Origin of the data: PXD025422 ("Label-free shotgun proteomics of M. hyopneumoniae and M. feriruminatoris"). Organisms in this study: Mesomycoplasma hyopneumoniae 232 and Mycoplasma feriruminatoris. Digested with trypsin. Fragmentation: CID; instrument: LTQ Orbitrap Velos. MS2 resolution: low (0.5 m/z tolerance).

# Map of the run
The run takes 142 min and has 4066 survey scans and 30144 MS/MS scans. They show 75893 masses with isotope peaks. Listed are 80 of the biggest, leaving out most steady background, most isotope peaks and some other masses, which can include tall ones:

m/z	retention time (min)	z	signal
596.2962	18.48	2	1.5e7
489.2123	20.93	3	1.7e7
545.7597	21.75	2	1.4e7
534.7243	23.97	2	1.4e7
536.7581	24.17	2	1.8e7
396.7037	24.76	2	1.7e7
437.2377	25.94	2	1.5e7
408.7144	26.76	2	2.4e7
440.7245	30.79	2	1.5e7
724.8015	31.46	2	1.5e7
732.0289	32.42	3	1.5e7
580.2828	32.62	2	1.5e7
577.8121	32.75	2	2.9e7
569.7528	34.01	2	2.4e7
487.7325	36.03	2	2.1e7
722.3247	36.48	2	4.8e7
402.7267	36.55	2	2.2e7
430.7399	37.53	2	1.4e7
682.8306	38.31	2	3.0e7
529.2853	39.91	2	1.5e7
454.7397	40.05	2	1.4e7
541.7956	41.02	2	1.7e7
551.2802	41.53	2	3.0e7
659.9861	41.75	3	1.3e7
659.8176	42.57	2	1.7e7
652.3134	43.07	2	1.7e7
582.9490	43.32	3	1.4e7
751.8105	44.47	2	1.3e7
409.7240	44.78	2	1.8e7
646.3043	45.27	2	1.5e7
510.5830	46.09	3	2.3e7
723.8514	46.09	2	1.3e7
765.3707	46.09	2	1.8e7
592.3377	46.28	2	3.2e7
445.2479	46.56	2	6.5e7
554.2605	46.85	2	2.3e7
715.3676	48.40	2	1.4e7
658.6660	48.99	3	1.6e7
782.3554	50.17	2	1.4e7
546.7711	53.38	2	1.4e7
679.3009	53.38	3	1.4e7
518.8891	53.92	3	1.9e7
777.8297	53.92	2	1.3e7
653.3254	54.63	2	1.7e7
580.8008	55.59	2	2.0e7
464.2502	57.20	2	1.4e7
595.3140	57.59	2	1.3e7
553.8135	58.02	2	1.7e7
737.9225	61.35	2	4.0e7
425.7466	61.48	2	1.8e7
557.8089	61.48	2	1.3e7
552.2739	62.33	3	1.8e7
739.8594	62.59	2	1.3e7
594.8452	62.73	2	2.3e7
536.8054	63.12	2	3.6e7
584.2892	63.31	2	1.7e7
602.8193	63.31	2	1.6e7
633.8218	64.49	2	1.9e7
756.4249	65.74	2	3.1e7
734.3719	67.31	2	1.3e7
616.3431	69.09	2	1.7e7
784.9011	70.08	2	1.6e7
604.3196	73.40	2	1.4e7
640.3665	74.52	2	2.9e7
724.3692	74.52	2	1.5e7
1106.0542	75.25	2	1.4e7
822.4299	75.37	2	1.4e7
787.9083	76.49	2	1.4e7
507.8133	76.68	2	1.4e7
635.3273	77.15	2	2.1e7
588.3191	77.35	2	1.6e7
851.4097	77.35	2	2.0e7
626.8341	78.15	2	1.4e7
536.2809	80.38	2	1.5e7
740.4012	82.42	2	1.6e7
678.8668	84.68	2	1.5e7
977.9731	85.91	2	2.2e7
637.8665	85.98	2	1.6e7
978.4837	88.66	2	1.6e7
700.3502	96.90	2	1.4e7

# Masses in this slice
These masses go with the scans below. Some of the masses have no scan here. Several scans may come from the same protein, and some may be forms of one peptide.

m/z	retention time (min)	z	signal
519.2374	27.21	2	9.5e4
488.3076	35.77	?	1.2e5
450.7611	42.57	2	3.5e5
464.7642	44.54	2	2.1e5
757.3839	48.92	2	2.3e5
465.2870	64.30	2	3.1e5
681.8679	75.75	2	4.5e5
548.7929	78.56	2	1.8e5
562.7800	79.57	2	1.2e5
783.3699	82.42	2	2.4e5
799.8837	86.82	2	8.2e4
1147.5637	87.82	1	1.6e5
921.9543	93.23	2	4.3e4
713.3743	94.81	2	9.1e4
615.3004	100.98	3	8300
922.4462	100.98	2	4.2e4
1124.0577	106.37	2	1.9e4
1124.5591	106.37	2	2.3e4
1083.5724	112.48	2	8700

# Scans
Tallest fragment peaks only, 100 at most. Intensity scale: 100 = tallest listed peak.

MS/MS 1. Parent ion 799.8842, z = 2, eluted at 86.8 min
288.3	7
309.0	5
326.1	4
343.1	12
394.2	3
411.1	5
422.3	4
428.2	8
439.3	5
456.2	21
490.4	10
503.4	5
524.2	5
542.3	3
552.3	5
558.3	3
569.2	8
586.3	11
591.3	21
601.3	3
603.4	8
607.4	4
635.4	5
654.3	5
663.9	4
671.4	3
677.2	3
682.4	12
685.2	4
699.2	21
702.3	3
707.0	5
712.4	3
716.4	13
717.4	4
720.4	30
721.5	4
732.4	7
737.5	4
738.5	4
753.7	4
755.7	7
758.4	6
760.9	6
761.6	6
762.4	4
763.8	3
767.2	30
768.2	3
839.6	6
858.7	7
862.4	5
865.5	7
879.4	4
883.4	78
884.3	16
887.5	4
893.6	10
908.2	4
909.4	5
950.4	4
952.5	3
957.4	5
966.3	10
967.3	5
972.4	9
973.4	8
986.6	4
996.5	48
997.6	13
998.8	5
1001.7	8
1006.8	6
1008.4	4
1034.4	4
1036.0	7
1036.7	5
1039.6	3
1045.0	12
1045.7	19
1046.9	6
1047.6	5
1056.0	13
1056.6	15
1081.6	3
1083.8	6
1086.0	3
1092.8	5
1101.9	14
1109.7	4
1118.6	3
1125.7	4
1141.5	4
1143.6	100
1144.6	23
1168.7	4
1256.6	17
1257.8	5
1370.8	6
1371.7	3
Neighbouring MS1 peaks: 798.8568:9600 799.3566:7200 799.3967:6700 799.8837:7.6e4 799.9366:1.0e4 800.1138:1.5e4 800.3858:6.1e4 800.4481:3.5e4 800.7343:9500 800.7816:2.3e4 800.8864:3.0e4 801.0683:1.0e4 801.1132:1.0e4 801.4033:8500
Peptide: NNNIFIYETWER (0.99)
Protein: Lipoprotein (mhp336, Q600W8, Mesomycoplasma hyopneumoniae)
Peak assignments:
- 326.1: b3-NH3+
- 343.1: b3+
- 428.2: a4+
- 439.3: b4-NH3+
- 456.2: b4+
- 490.4: y3+
- 586.3: b5-NH3+
- 591.3: y4+
- 603.4: b5+
- 702.3: y5-H2O+
- 716.4: b6+
- 717.4: b6+ M+1
- 720.4: y5+
- 721.5: y5+ M+1
- 862.4: b7-NH3+
- 865.5: y6-H2O+
- 879.4: b7+
- 883.4: y6+
- 884.3: y6+ M+1
- 996.5: y7+
- 997.6: y7+ M+1
- 1143.6: y8+
- 1144.6: y8+ M+1
- 1256.6: y9+
- 1257.8: y9+ M+1
- 1370.8: y10+
- 1371.7: y10+ M+1

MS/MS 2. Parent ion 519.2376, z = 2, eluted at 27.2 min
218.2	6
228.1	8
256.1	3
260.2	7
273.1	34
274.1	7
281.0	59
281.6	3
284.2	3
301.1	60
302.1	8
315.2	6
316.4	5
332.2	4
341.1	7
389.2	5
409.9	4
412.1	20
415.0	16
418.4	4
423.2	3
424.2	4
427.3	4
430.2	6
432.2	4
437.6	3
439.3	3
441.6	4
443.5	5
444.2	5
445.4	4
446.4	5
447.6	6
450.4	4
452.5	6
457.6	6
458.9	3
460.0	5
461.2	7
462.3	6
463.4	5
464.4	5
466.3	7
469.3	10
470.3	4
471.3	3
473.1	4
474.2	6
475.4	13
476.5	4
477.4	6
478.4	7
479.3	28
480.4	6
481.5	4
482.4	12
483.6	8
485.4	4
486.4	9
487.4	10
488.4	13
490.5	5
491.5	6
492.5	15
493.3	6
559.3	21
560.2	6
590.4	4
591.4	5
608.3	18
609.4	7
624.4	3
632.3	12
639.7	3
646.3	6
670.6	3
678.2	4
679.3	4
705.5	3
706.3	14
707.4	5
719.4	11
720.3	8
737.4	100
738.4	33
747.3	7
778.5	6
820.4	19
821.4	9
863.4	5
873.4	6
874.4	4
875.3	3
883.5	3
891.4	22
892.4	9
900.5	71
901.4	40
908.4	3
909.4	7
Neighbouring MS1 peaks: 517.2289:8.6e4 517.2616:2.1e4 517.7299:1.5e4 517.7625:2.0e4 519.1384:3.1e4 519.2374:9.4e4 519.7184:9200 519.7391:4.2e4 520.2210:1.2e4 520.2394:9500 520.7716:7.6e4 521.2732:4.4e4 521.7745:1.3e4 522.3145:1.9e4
Peptide: HYEEFNAK (0.99)
Protein: Lipoprotein (mhp336, Q600W8, Mesomycoplasma hyopneumoniae)
Peak assignments:
- 218.2: y2+
- 273.1: a2+
- 301.1: b2+
- 315.2: y3-NH3+
- 332.2: y3+
- 412.1: b3-H2O+
- 430.2: b3+
- 479.3: y4+
- 480.4: y4+ M+1
- 559.3: b4+
- 560.2: b4+ M+1
- 591.4: y5-NH3+
- 608.3: y5+
- 609.4: y5+ M+1
- 706.3: b5+
- 707.4: b5+ M+1
- 719.4: y6-H2O+
- 737.4: y6+
- 738.4: y6+ M+1
- 820.4: b6+
- 821.4: b6+ M+1
- 873.4: b7-H2O+
- 883.5: y7-NH3+
- 891.4: b7+
- 892.4: b7+ M+1
- 900.5: y7+
- 901.4: y7+ M+1

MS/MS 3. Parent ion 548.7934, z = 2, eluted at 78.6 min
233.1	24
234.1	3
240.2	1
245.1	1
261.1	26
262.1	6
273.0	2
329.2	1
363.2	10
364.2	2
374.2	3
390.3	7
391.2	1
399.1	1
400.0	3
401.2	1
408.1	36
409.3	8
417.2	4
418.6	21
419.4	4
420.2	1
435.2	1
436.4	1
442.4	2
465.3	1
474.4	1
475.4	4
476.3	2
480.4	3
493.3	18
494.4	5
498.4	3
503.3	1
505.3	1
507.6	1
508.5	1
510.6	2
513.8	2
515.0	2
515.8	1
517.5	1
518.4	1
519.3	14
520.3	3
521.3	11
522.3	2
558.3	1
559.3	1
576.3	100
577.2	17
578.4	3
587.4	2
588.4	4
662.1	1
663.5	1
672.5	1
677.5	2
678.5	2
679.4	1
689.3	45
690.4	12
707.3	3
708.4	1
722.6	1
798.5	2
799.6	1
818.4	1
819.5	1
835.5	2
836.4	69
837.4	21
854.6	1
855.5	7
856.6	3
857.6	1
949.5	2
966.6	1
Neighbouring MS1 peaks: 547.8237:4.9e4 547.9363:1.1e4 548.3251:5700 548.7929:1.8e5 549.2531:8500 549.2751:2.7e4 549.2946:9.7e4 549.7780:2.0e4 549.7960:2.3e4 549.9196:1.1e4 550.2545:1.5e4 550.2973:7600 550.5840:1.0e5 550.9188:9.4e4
Peptide: FLFLGEQSR (0.99)
Protein: Lipoprotein (mhp336, Q600W8, Mesomycoplasma hyopneumoniae)
Peak assignments:
- 233.1: a2+
- 261.1: b2+
- 262.1: y2+
- 408.1: b3+
- 409.3: b3+ M+1
- 418.6: y7++
- 475.4: y8++
- 493.3: a4+
- 519.3: y4+
- 520.3: y4+ M+1
- 521.3: b4+
- 522.3: b4+ M+1
- 576.3: y5+
- 577.2: y5+ M+1
- 689.3: y6+
- 690.4: y6+ M+1
- 707.3: b6+
- 708.4: b6+ M+1
- 836.4: y7+
- 837.4: y7+ M+1

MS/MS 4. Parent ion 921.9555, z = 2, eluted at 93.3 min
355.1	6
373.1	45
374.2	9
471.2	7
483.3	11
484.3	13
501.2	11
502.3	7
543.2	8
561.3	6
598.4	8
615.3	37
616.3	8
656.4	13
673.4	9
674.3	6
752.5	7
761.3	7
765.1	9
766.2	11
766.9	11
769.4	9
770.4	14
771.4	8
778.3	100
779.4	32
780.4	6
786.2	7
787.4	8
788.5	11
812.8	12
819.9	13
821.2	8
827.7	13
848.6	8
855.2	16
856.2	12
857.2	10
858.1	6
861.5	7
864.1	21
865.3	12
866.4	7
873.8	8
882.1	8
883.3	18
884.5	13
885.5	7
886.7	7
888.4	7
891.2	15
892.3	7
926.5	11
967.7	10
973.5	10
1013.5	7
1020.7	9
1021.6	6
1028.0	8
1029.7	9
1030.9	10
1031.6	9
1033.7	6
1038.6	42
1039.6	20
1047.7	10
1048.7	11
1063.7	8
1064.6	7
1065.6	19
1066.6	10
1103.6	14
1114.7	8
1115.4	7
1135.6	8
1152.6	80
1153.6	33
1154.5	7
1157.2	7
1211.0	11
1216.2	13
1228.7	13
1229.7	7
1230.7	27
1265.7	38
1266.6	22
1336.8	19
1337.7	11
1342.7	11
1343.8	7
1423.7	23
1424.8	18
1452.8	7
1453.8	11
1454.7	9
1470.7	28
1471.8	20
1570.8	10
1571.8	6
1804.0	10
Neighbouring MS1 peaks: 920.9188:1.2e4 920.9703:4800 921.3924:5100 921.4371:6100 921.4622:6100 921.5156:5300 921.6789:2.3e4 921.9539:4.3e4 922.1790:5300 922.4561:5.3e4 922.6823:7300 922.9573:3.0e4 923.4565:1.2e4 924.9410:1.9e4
Peptide: NGTFSALNLFYNQPEK (0.95)
Protein: Lipoprotein (mhp336, Q600W8, Mesomycoplasma hyopneumoniae)
Peak assignments:
- 355.1: y3-H2O+
- 373.1: y3+
- 374.2: y3+ M+1
- 483.3: y4-H2O+
- 484.3: y4-NH3+
- 501.2: y4+
- 561.3: b6-NH3+
- 598.4: y5-NH3+
- 615.3: y5+
- 616.3: y5+ M+1
- 673.4: b7-H2O+
- 761.3: y6-NH3+
- 778.3: y6+
- 779.4: y6+ M+1
- 787.4: b8-H2O+
- 1038.6: y8+
- 1039.6: y8+ M+1
- 1065.6: b10+
- 1066.6: b10+ M+1
- 1135.6: y9-NH3+
- 1152.6: y9+
- 1153.6: y9+ M+1
- 1228.7: b11+
- 1229.7: b11+ M+1
- 1265.7: y10+
- 1266.6: y10+ M+1
- 1336.8: y11+
- 1337.7: y11+ M+1
- 1342.7: b12+
- 1343.8: b12+ M+1
- 1423.7: y12+
- 1424.8: y12+ M+1
- 1452.8: b13-H2O+
- 1453.8: b13-NH3+
- 1454.7: b13-NH3+ M+1
- 1470.7: b13+
- 1471.8: b13+ M+1
- 1570.8: y13+
- 1571.8: y13+ M+1

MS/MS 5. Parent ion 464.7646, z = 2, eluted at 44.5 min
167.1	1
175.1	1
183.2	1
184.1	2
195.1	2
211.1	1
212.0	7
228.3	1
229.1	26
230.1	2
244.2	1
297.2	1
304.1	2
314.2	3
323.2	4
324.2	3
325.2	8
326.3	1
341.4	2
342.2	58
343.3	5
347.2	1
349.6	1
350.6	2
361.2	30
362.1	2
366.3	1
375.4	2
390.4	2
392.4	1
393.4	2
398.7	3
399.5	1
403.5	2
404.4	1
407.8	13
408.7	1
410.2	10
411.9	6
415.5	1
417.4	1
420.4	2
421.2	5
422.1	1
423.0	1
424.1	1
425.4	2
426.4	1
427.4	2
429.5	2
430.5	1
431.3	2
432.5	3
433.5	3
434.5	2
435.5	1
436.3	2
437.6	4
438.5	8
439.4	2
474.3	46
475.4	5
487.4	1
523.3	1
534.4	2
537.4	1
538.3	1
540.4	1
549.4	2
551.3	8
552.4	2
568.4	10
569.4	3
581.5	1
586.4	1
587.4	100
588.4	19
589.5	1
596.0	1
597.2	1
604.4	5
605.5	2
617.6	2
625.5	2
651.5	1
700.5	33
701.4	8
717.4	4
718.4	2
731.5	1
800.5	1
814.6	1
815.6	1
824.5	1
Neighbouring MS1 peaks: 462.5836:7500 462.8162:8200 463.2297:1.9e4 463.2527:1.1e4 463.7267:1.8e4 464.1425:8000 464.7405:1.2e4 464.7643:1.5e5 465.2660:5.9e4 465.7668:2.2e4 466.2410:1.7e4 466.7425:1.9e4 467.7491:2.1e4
Peptide: NNIIIGER (0.99)
Protein: Lipoprotein (mhp336, Q600W8, Mesomycoplasma hyopneumoniae)
Peak assignments:
- 212.0: b2-NH3+
- 229.1: b2+
- 304.1: y2+
- 314.2: a3+
- 325.2: b3-NH3+
- 342.2: b3+
- 361.2: y3+
- 362.1: y3+ M+1
- 407.8: y7++
- 474.3: y4+
- 475.4: y4+ M+1
- 551.3: b5-NH3+
- 552.4: b5-NH3+ M+1
- 568.4: b5+
- 587.4: y5+
- 588.4: y5+ M+1
- 700.5: y6+
- 701.4: y6+ M+1

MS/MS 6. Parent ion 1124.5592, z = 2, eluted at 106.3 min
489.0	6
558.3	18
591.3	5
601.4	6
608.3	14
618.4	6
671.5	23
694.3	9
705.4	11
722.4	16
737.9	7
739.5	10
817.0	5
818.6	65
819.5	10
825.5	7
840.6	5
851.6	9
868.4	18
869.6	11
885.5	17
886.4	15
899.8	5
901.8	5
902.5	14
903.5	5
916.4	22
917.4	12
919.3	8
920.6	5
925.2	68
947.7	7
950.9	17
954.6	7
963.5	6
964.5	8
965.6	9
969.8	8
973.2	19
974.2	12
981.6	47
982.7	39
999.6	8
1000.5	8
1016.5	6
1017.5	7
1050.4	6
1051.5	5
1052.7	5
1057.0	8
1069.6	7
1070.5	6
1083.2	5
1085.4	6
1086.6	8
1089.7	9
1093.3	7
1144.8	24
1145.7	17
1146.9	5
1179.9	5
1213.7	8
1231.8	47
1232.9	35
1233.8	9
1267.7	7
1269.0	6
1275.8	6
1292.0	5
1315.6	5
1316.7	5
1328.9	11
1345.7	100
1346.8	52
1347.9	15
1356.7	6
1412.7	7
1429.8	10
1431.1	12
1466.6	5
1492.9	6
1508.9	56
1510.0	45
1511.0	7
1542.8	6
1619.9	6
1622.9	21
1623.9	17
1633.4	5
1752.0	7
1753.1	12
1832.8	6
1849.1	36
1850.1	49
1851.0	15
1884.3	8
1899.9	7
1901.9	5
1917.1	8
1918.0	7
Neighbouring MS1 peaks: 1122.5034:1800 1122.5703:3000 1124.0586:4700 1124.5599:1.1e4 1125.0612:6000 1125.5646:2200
Peptide: GINNPENYNSYYFLNLLAK via the M+1 peak (0.40); else GINNPENYN[+0.9840]SYYFLNLLAK (0.20); else GINN[+0.9840]PENYNSYYFLNLLAK (0.15); else GINNPEN[+0.9840]YNSYYFLNLLAK (0.15)
The 1 Da shift has two readings: isotope or deamidation.
Protein: Lipoprotein (mhp336, Q600W8, Mesomycoplasma hyopneumoniae)
Peak assignments under the best match:
- 558.3: y5+
- 608.3: b6-NH3+
- 671.5: y6+
- 722.4: b7-NH3+
- 739.5: b7+
- 818.6: y7+
- 819.5: y7+ M+1
- 885.5: b8-NH3+
- 902.5: b8+
- 903.5: b8+ M+1
- 925.2: y15++
- 973.2: y16-H2O++
- 981.6: y8+
- 999.6: b9-NH3+
- 1016.5: b9+
- 1144.8: y9+
- 1145.7: y9+ M+1
- 1213.7: y10-H2O+
- 1231.8: y10+
- 1232.9: y10+ M+1
- 1345.7: y11+
- 1346.8: y11+ M+1
- 1412.7: b12-NH3+
- 1429.8: b12+
- 1508.9: y12+
- 1510.0: y12+ M+1
- 1622.9: y13+
- 1623.9: y13+ M+1
- 1752.0: y14+
- 1849.1: y15+
- 1850.1: y15+ M+1
- 1899.9: b16-NH3+
- 1917.1: b16+
- 1918.0: b16+ M+1

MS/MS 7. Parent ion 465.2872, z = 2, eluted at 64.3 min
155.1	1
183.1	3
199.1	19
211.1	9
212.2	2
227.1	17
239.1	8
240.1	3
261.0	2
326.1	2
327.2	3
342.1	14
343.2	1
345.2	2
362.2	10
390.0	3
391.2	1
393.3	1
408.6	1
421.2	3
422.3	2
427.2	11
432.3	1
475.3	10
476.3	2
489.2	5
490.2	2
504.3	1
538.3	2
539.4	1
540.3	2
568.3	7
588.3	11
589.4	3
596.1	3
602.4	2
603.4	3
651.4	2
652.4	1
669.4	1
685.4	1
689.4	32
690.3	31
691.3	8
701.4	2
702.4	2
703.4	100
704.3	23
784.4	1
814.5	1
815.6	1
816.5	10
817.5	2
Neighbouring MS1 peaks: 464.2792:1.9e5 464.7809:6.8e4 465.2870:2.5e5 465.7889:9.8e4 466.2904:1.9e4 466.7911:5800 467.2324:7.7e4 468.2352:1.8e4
Peptide: ILDLITNK (0.99)
Protein: Lipoprotein (mhp336, Q600W8, Mesomycoplasma hyopneumoniae)
Peak assignments:
- 199.1: a2+
- 227.1: b2+
- 342.1: b3+
- 362.2: y3+
- 427.2: a4+
- 475.3: y4+
- 476.3: y4+ M+1
- 568.3: b5+
- 588.3: y5+
- 589.4: y5+ M+1
- 703.4: y6+
- 704.3: y6+ M+1
- 816.5: y7+
- 817.5: y7+ M+1

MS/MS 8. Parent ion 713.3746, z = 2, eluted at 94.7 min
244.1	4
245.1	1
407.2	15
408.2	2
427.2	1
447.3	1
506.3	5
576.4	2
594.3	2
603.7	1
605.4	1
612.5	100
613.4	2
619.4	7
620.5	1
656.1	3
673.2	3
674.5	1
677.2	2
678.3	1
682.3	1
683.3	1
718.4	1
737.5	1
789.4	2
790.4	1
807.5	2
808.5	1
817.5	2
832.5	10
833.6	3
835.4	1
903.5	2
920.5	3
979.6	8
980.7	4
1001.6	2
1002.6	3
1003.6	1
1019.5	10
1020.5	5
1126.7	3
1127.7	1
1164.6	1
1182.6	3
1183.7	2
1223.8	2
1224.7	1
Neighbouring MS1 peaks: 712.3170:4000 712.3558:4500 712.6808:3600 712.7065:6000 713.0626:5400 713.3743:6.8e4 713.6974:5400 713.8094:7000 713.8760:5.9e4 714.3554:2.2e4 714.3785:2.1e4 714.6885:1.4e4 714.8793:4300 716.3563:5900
Peptide: DSPFFNVIVYPK (0.99)
Protein: Lipoprotein (mhp336, Q600W8, Mesomycoplasma hyopneumoniae)
Peak assignments:
- 244.1: y2+
- 407.2: y3+
- 408.2: y3+ M+1
- 506.3: y4+
- 594.3: b5+
- 612.5: y10++
- 619.4: y5+
- 620.5: y5+ M+1
- 656.1: y11++
- 789.4: b7-H2O+
- 832.5: y7+
- 833.6: y7+ M+1
- 920.5: b8+
- 979.6: y8+
- 980.7: y8+ M+1
- 1001.6: b9-H2O+
- 1002.6: b9-NH3+
- 1003.6: b9-NH3+ M+1
- 1019.5: b9+
- 1020.5: b9+ M+1
- 1126.7: y9+
- 1127.7: y9+ M+1
- 1182.6: b10+
- 1183.7: b10+ M+1

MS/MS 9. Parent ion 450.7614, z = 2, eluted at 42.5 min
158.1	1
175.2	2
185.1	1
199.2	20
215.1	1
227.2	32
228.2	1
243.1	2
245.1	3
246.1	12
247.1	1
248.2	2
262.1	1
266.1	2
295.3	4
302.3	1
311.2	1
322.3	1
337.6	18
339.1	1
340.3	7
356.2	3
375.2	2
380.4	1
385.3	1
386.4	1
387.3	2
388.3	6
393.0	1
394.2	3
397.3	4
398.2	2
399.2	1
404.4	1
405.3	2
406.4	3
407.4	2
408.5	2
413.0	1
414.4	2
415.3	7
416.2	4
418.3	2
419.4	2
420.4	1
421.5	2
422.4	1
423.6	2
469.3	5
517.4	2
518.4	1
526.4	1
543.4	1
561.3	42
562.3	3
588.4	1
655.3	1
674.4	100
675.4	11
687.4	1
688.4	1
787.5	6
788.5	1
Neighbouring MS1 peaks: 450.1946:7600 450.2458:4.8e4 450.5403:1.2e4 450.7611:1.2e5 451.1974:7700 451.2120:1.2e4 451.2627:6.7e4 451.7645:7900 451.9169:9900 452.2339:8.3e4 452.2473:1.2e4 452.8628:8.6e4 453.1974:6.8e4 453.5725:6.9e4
Peptide: ILIEGEAR (0.99)
Protein: Lipoprotein (mhp336, Q600W8, Mesomycoplasma hyopneumoniae)
Peak assignments:
- 175.2: y1+
- 199.2: a2+
- 227.2: b2+
- 246.1: y2+
- 337.6: y6++
- 340.3: b3+
- 375.2: y3+
- 394.2: y7++
- 415.3: y4-NH3+
- 469.3: b4+
- 561.3: y5+
- 562.3: y5+ M+1
- 674.4: y6+
- 675.4: y6+ M+1
- 787.5: y7+
- 788.5: y7+ M+1

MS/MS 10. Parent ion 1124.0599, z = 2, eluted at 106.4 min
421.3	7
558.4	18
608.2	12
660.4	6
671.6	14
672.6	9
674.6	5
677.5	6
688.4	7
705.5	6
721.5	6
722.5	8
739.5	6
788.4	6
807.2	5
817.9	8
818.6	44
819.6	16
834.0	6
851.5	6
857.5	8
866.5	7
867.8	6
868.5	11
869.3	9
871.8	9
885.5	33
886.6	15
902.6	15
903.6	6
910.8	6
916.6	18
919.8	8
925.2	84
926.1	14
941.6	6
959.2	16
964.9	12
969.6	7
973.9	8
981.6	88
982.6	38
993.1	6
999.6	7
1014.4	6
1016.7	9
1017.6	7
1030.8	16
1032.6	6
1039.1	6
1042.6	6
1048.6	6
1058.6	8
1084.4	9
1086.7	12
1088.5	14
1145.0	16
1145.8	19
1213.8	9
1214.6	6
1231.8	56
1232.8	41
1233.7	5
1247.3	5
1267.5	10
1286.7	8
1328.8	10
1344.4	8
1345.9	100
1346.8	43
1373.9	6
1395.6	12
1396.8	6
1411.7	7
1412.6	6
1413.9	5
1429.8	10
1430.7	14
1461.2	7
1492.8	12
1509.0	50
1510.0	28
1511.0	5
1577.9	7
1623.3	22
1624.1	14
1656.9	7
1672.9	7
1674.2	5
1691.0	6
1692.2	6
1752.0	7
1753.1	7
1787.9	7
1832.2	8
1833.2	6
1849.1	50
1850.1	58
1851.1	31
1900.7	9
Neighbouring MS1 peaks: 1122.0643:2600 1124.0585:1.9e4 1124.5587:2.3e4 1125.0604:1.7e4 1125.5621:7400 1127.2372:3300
Peptide: GINNPENYNSYYFLNLLAK (0.99)
Protein: Lipoprotein (mhp336, Q600W8, Mesomycoplasma hyopneumoniae)
Peak assignments:
- 558.4: y5+
- 671.6: y6+
- 721.5: b7-H2O+
- 722.5: b7-NH3+
- 739.5: b7+
- 818.6: y7+
- 819.6: y7+ M+1
- 885.5: b8-NH3+
- 886.6: b8-NH3+ M+1
- 902.6: b8+
- 903.6: b8+ M+1
- 925.2: y15++
- 981.6: y8+
- 982.6: y8+ M+1
- 999.6: b9-NH3+
- 1016.7: b9+
- 1017.6: b9+ M+1
- 1039.1: y17++
- 1086.7: b10-NH3+ or y18-H2O++
- 1213.8: y10-H2O+
- 1214.6: y10-H2O+ M+1
- 1231.8: y10+
- 1232.8: y10+ M+1
- 1328.8: y11-NH3+
- 1345.9: y11+
- 1346.8: y11+ M+1
- 1411.7: b12-H2O+
- 1429.8: b12+
- 1509.0: y12+
- 1510.0: y12+ M+1
- 1672.9: b14-NH3+
- 1752.0: y14+
- 1753.1: y14+ M+1
- 1849.1: y15+
- 1850.1: y15+ M+1

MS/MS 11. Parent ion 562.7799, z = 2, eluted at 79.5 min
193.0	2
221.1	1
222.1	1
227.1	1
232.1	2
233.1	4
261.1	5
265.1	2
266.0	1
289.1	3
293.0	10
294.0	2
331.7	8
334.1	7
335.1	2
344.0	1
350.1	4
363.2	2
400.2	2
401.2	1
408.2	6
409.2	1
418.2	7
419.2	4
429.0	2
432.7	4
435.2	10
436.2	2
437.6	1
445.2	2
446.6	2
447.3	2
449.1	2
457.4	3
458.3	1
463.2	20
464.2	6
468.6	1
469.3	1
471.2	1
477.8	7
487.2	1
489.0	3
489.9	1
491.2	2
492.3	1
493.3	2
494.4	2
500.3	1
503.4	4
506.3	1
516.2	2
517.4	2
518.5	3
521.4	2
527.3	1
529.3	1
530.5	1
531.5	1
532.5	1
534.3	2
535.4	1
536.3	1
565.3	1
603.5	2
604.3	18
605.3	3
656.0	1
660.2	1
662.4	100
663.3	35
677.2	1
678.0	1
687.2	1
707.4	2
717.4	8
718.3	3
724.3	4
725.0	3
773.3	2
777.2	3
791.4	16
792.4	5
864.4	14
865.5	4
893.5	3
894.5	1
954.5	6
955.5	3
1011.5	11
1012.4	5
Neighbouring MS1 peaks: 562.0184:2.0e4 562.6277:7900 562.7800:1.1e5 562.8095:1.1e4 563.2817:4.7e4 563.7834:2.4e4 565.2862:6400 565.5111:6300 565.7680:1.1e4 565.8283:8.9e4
Peptide: IGYEPFWGR (0.99)
Protein: Lipoprotein (mhp336, Q600W8, Mesomycoplasma hyopneumoniae)
Peak assignments:
- 232.1: y2+
- 331.7: y5++
- 334.1: b3+
- 418.2: y3+
- 435.2: a4+
- 445.2: b4-H2O+
- 463.2: b4+
- 464.2: b4+ M+1
- 477.8: y7++
- 662.4: y5+
- 663.3: y5+ M+1
- 707.4: b6+
- 791.4: y6+
- 792.4: y6+ M+1
- 893.5: b7+
- 894.5: b7+ M+1
- 954.5: y7+
- 955.5: y7+ M+1
- 1011.5: y8+
- 1012.4: y8+ M+1

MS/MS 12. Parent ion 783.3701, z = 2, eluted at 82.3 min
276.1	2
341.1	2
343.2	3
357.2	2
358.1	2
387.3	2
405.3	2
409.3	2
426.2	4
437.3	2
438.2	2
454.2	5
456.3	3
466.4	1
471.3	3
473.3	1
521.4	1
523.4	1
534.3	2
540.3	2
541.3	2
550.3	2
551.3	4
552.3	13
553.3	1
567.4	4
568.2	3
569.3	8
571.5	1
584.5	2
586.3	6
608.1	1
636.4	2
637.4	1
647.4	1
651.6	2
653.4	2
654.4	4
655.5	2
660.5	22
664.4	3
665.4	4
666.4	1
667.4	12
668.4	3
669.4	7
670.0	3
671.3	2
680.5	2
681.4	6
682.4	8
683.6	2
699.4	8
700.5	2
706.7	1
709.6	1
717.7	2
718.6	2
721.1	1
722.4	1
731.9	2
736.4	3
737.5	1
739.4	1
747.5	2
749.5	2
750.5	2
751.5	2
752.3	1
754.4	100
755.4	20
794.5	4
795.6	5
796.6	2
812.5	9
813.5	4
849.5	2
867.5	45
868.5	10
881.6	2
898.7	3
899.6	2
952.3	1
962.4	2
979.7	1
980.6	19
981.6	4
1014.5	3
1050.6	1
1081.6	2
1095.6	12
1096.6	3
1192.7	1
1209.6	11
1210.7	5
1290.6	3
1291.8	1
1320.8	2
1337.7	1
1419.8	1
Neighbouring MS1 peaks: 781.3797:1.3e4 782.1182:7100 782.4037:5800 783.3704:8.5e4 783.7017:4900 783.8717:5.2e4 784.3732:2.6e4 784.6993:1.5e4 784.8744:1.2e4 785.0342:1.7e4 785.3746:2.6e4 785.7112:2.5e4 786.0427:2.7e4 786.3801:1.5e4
Peptide: LDQNDLISDFEEK (0.99)
Protein: Lipoprotein (mhp336, Q600W8, Mesomycoplasma hyopneumoniae)
Peak assignments:
- 387.3: y3-H2O+
- 454.2: b4-NH3+
- 471.3: b4+
- 552.3: y4+
- 553.3: y4+ M+1
- 569.3: b5-NH3+
- 586.3: b5+
- 660.5: y11-H2O++
- 667.4: y5+
- 668.4: y5+ M+1
- 669.4: y11++
- 681.4: b6-H2O+
- 682.4: b6-NH3+
- 683.6: b6-NH3+ M+1
- 699.4: b6+
- 700.5: b6+ M+1
- 736.4: y6-H2O+
- 737.5: y6-H2O+ M+1
- 754.4: y6+
- 755.4: y6+ M+1
- 794.5: b7-H2O+
- 795.6: b7-NH3+
- 796.6: b7-NH3+ M+1
- 812.5: b7+
- 813.5: b7+ M+1
- 867.5: y7+
- 868.5: y7+ M+1
- 980.6: y8+
- 981.6: y8+ M+1
- 1014.5: b9+
- 1095.6: y9+
- 1096.6: y9+ M+1
- 1209.6: y10+
- 1210.7: y10+ M+1
- 1290.6: b11+
- 1291.8: b11+ M+1

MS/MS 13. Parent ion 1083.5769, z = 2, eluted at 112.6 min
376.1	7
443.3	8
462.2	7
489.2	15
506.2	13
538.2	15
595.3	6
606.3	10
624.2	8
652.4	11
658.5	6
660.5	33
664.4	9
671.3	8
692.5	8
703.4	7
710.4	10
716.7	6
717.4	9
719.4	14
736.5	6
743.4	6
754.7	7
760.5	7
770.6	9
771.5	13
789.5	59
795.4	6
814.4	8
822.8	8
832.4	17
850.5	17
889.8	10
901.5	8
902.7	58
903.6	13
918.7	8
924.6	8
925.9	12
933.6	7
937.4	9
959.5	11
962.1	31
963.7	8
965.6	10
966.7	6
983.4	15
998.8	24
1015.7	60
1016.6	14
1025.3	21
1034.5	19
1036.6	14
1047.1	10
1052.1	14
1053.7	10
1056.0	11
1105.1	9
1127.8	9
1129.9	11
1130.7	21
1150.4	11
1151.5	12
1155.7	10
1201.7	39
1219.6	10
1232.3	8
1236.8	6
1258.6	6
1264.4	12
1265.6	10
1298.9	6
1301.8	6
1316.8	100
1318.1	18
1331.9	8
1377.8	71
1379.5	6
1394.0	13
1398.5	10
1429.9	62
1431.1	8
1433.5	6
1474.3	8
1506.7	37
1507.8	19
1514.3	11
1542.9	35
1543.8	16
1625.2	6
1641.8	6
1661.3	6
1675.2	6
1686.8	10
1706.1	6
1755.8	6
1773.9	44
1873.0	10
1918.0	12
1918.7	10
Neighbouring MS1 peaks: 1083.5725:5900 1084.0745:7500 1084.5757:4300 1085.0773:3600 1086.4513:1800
Peptide: FTPDYIIDADLIEPAVVFK (0.99)
Protein: Lipoprotein (mhp336, Q600W8, Mesomycoplasma hyopneumoniae)
Peak assignments:
- 443.3: b4-H2O+
- 606.3: b5-H2O+
- 624.2: b5+
- 660.5: y6+
- 719.4: b6-H2O+
- 771.5: y7-H2O+
- 789.5: y7+
- 850.5: b7+
- 902.7: y8+
- 903.6: y8+ M+1
- 937.4: a8+
- 959.5: y17++
- 965.6: b8+
- 966.7: b8+ M+1
- 1015.7: y9+
- 1016.6: y9+ M+1
- 1036.6: b9+
- 1130.7: y10+
- 1151.5: b10+
- 1201.7: y11+
- 1316.8: y12+
- 1377.8: b12+
- 1429.9: y13+
- 1431.1: y13+ M+1
- 1506.7: b13+
- 1507.8: b13+ M+1
- 1542.9: y14+
- 1543.8: y14+ M+1
- 1706.1: y15+
- 1755.8: b16-H2O+
- 1773.9: b16+
- 1873.0: b17+
- 1918.0: y17+

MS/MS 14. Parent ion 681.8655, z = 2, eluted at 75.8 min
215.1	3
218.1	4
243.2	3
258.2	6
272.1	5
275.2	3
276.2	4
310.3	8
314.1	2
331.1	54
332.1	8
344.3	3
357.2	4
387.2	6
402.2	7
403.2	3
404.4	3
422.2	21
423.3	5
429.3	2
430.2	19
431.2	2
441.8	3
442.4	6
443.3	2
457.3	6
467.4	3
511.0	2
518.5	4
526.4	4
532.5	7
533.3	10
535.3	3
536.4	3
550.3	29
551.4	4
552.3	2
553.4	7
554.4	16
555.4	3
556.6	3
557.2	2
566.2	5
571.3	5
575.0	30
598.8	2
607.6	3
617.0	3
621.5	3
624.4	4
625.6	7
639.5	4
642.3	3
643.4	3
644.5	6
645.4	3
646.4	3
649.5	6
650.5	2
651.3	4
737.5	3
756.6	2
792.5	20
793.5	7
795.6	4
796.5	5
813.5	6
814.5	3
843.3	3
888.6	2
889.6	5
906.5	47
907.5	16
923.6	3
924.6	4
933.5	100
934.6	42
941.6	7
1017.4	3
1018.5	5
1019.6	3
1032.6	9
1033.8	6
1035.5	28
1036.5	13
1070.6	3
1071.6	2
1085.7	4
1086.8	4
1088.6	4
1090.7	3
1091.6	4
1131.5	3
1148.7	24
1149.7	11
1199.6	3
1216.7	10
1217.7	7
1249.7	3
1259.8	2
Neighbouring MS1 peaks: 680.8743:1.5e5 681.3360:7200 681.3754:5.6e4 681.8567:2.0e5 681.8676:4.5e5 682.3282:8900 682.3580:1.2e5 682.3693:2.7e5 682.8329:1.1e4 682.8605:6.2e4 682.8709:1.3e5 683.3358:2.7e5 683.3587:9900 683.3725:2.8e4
Peptide: ITIENLEQFQK (0.99)
Protein: Lipoprotein (mhp336, Q600W8, Mesomycoplasma hyopneumoniae)
Peak assignments:
- 215.1: b2+
- 258.2: y2-NH3+
- 275.2: y2+
- 310.3: b3-H2O+
- 331.1: y5-H2O++
- 422.2: y3+
- 423.3: y3+ M+1
- 429.3: a4+
- 457.3: b4+
- 533.3: y4-NH3+
- 550.3: y4+
- 551.4: y4+ M+1
- 553.4: b5-H2O+
- 554.4: b5-NH3+
- 555.4: b5-NH3+ M+1
- 571.3: b5+
- 575.0: y9++
- 792.5: y6+
- 793.5: y6+ M+1
- 813.5: b7+
- 814.5: b7+ M+1
- 888.6: y7-H2O+
- 906.5: y7+
- 907.5: y7+ M+1
- 923.6: b8-H2O+
- 924.6: b8-NH3+
- 941.6: b8+
- 1018.5: y8-NH3+
- 1019.6: y8-NH3+ M+1
- 1035.5: y8+
- 1036.5: y8+ M+1
- 1070.6: b9-H2O+
- 1088.6: b9+
- 1148.7: y9+
- 1149.7: y9+ M+1
- 1199.6: b10-NH3+
- 1216.7: b10+
- 1217.7: b10+ M+1
- 1249.7: y10+

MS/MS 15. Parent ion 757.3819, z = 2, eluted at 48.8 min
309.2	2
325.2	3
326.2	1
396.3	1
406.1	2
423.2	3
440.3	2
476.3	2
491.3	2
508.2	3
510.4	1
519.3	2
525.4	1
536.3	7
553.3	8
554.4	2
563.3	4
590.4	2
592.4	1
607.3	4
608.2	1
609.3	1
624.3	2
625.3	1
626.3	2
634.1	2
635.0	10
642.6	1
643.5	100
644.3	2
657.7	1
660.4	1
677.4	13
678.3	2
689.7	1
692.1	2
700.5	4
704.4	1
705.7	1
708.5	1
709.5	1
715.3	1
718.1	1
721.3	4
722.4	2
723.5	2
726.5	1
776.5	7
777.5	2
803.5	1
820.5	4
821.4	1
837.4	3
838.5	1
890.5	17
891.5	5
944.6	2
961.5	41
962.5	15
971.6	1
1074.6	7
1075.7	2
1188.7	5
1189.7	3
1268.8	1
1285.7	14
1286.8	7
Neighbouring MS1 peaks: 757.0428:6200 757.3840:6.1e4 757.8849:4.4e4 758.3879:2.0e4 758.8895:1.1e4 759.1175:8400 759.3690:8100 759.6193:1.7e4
Peptide: NNPNIANVNSSELK (0.99)
Protein: Lipoprotein (mhp336, Q600W8, Mesomycoplasma hyopneumoniae)
Peak assignments:
- 309.2: b3-NH3+
- 423.2: b4-NH3+
- 476.3: y4+
- 536.3: b5-NH3+
- 553.3: b5+
- 554.4: b5+ M+1
- 563.3: y5+
- 607.3: b6-NH3+
- 608.2: b6-NH3+ M+1
- 643.5: y12++
- 677.4: y6+
- 678.3: y6+ M+1
- 700.5: y13++
- 721.3: b7-NH3+
- 722.4: b7-NH3+ M+1
- 776.5: y7+
- 777.5: y7+ M+1
- 820.5: b8-NH3+
- 821.4: b8-NH3+ M+1
- 837.4: b8+
- 838.5: b8+ M+1
- 890.5: y8+
- 891.5: y8+ M+1
- 961.5: y9+
- 962.5: y9+ M+1
- 1074.6: y10+
- 1075.7: y10+ M+1
- 1188.7: y11+
- 1189.7: y11+ M+1
- 1285.7: y12+
- 1286.8: y12+ M+1

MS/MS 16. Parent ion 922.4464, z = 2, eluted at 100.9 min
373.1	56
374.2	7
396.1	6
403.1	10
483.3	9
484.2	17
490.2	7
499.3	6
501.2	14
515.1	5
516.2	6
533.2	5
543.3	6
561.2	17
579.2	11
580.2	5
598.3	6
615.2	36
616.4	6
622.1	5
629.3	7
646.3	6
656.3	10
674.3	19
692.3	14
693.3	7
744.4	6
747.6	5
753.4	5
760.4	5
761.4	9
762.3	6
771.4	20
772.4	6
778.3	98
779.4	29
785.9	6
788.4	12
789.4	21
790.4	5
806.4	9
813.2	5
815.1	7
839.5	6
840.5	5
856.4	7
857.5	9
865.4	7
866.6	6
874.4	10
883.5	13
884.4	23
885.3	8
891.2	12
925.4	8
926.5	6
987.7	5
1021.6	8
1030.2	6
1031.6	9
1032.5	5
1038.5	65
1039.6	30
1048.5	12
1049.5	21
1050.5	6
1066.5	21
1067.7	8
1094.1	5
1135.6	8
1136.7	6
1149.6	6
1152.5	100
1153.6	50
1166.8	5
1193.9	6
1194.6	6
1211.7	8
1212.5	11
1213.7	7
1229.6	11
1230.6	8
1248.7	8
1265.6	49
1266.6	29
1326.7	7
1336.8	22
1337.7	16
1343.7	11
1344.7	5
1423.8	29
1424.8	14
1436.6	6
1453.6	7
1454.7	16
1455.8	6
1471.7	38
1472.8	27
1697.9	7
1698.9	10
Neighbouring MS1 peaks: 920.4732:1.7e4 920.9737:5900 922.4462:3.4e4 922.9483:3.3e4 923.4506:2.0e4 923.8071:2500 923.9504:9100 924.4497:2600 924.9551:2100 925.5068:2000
Against scan 4, this peptide measures about 0.98 Da heavier. Shared peaks include that scan's y4+, y5+, y6+, y8+, y9+, y10+, y11+ and y12+.
Peptide: N[+0.9840]GTFSALNLFYNQPEK (0.95)
Protein: Lipoprotein (mhp336, Q600W8, Mesomycoplasma hyopneumoniae)
Peak assignments:
- 373.1: y3+
- 374.2: y3+ M+1
- 403.1: b4-H2O+
- 483.3: y4-H2O+
- 484.2: y4-NH3+
- 490.2: b5-H2O+
- 501.2: y4+
- 561.2: b6-H2O+
- 579.2: b6+
- 580.2: b6+ M+1
- 598.3: y5-NH3+
- 615.2: y5+
- 616.4: y5+ M+1
- 674.3: b7-H2O+
- 692.3: b7+
- 693.3: b7+ M+1
- 760.4: y6-H2O+
- 761.4: y6-NH3+
- 778.3: y6+
- 779.4: y6+ M+1
- 785.9: y13++
- 788.4: b8-H2O+
- 806.4: b8+
- 925.4: y7+
- 926.5: y7+ M+1
- 1021.6: y8-NH3+
- 1038.5: y8+
- 1039.6: y8+ M+1
- 1048.5: b10-H2O+
- 1049.5: b10-NH3+
- 1050.5: b10-NH3+ M+1
- 1066.5: b10+
- 1067.7: b10+ M+1
- 1135.6: y9-NH3+
- 1136.7: y9-NH3+ M+1
- 1152.5: y9+
- 1153.6: y9+ M+1
- 1211.7: b11-H2O+
- 1212.5: b11-NH3+
- 1213.7: b11-NH3+ M+1
- 1229.6: b11+
- 1230.6: b11+ M+1
- 1248.7: y10-NH3+
- 1265.6: y10+
- 1266.6: y10+ M+1
- 1326.7: b12-NH3+
- 1336.8: y11+
- 1337.7: y11+ M+1
- 1343.7: b12+
- 1344.7: b12+ M+1
- 1423.8: y12+
- 1424.8: y12+ M+1
- 1453.6: b13-H2O+
- 1454.7: b13-NH3+
- 1455.8: b13-NH3+ M+1
- 1471.7: b13+
- 1472.8: b13+ M+1
- 1697.9: b15+

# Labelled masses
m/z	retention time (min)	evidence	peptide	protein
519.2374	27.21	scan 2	HYEEFNAK	mhp336
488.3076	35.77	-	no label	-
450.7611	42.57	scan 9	ILIEGEAR	mhp336
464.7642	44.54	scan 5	NNIIIGER	mhp336
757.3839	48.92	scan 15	NNPNIANVNSSELK	mhp336
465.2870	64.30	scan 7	ILDLITNK	mhp336
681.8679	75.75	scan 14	ITIENLEQFQK	mhp336
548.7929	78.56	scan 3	FLFLGEQSR	mhp336
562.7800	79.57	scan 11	IGYEPFWGR	mhp336
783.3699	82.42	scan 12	LDQNDLISDFEEK	mhp336
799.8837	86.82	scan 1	NNNIFIYETWER	mhp336
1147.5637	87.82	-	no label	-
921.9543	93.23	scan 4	NGTFSALNLFYNQPEK	mhp336
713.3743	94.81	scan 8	DSPFFNVIVYPK	mhp336
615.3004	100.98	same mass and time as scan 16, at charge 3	N[+0.9840]GTFSALNLFYNQPEK	mhp336
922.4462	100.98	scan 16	N[+0.9840]GTFSALNLFYNQPEK	mhp336
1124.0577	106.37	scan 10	GINNPENYNSYYFLNLLAK	mhp336
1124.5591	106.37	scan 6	GINNPENYNSYYFLNLLAK via the M+1 peak (uncertain)	mhp336
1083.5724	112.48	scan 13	FTPDYIIDADLIEPAVVFK	mhp336

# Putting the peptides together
- Scans 1, 2, 3, 4, 5, 6, 7, 8, 9, 10, 11, 12, 13, 14, 15 and 16: 14 peptides of Lipoprotein (mhp336, Q600W8, Mesomycoplasma hyopneumoniae). These scans cover residues 42-84, 89-108, 120-133, 153-160, 187-217, 246-253, 298-305, 344-356 and 369-389 of its 490 residues.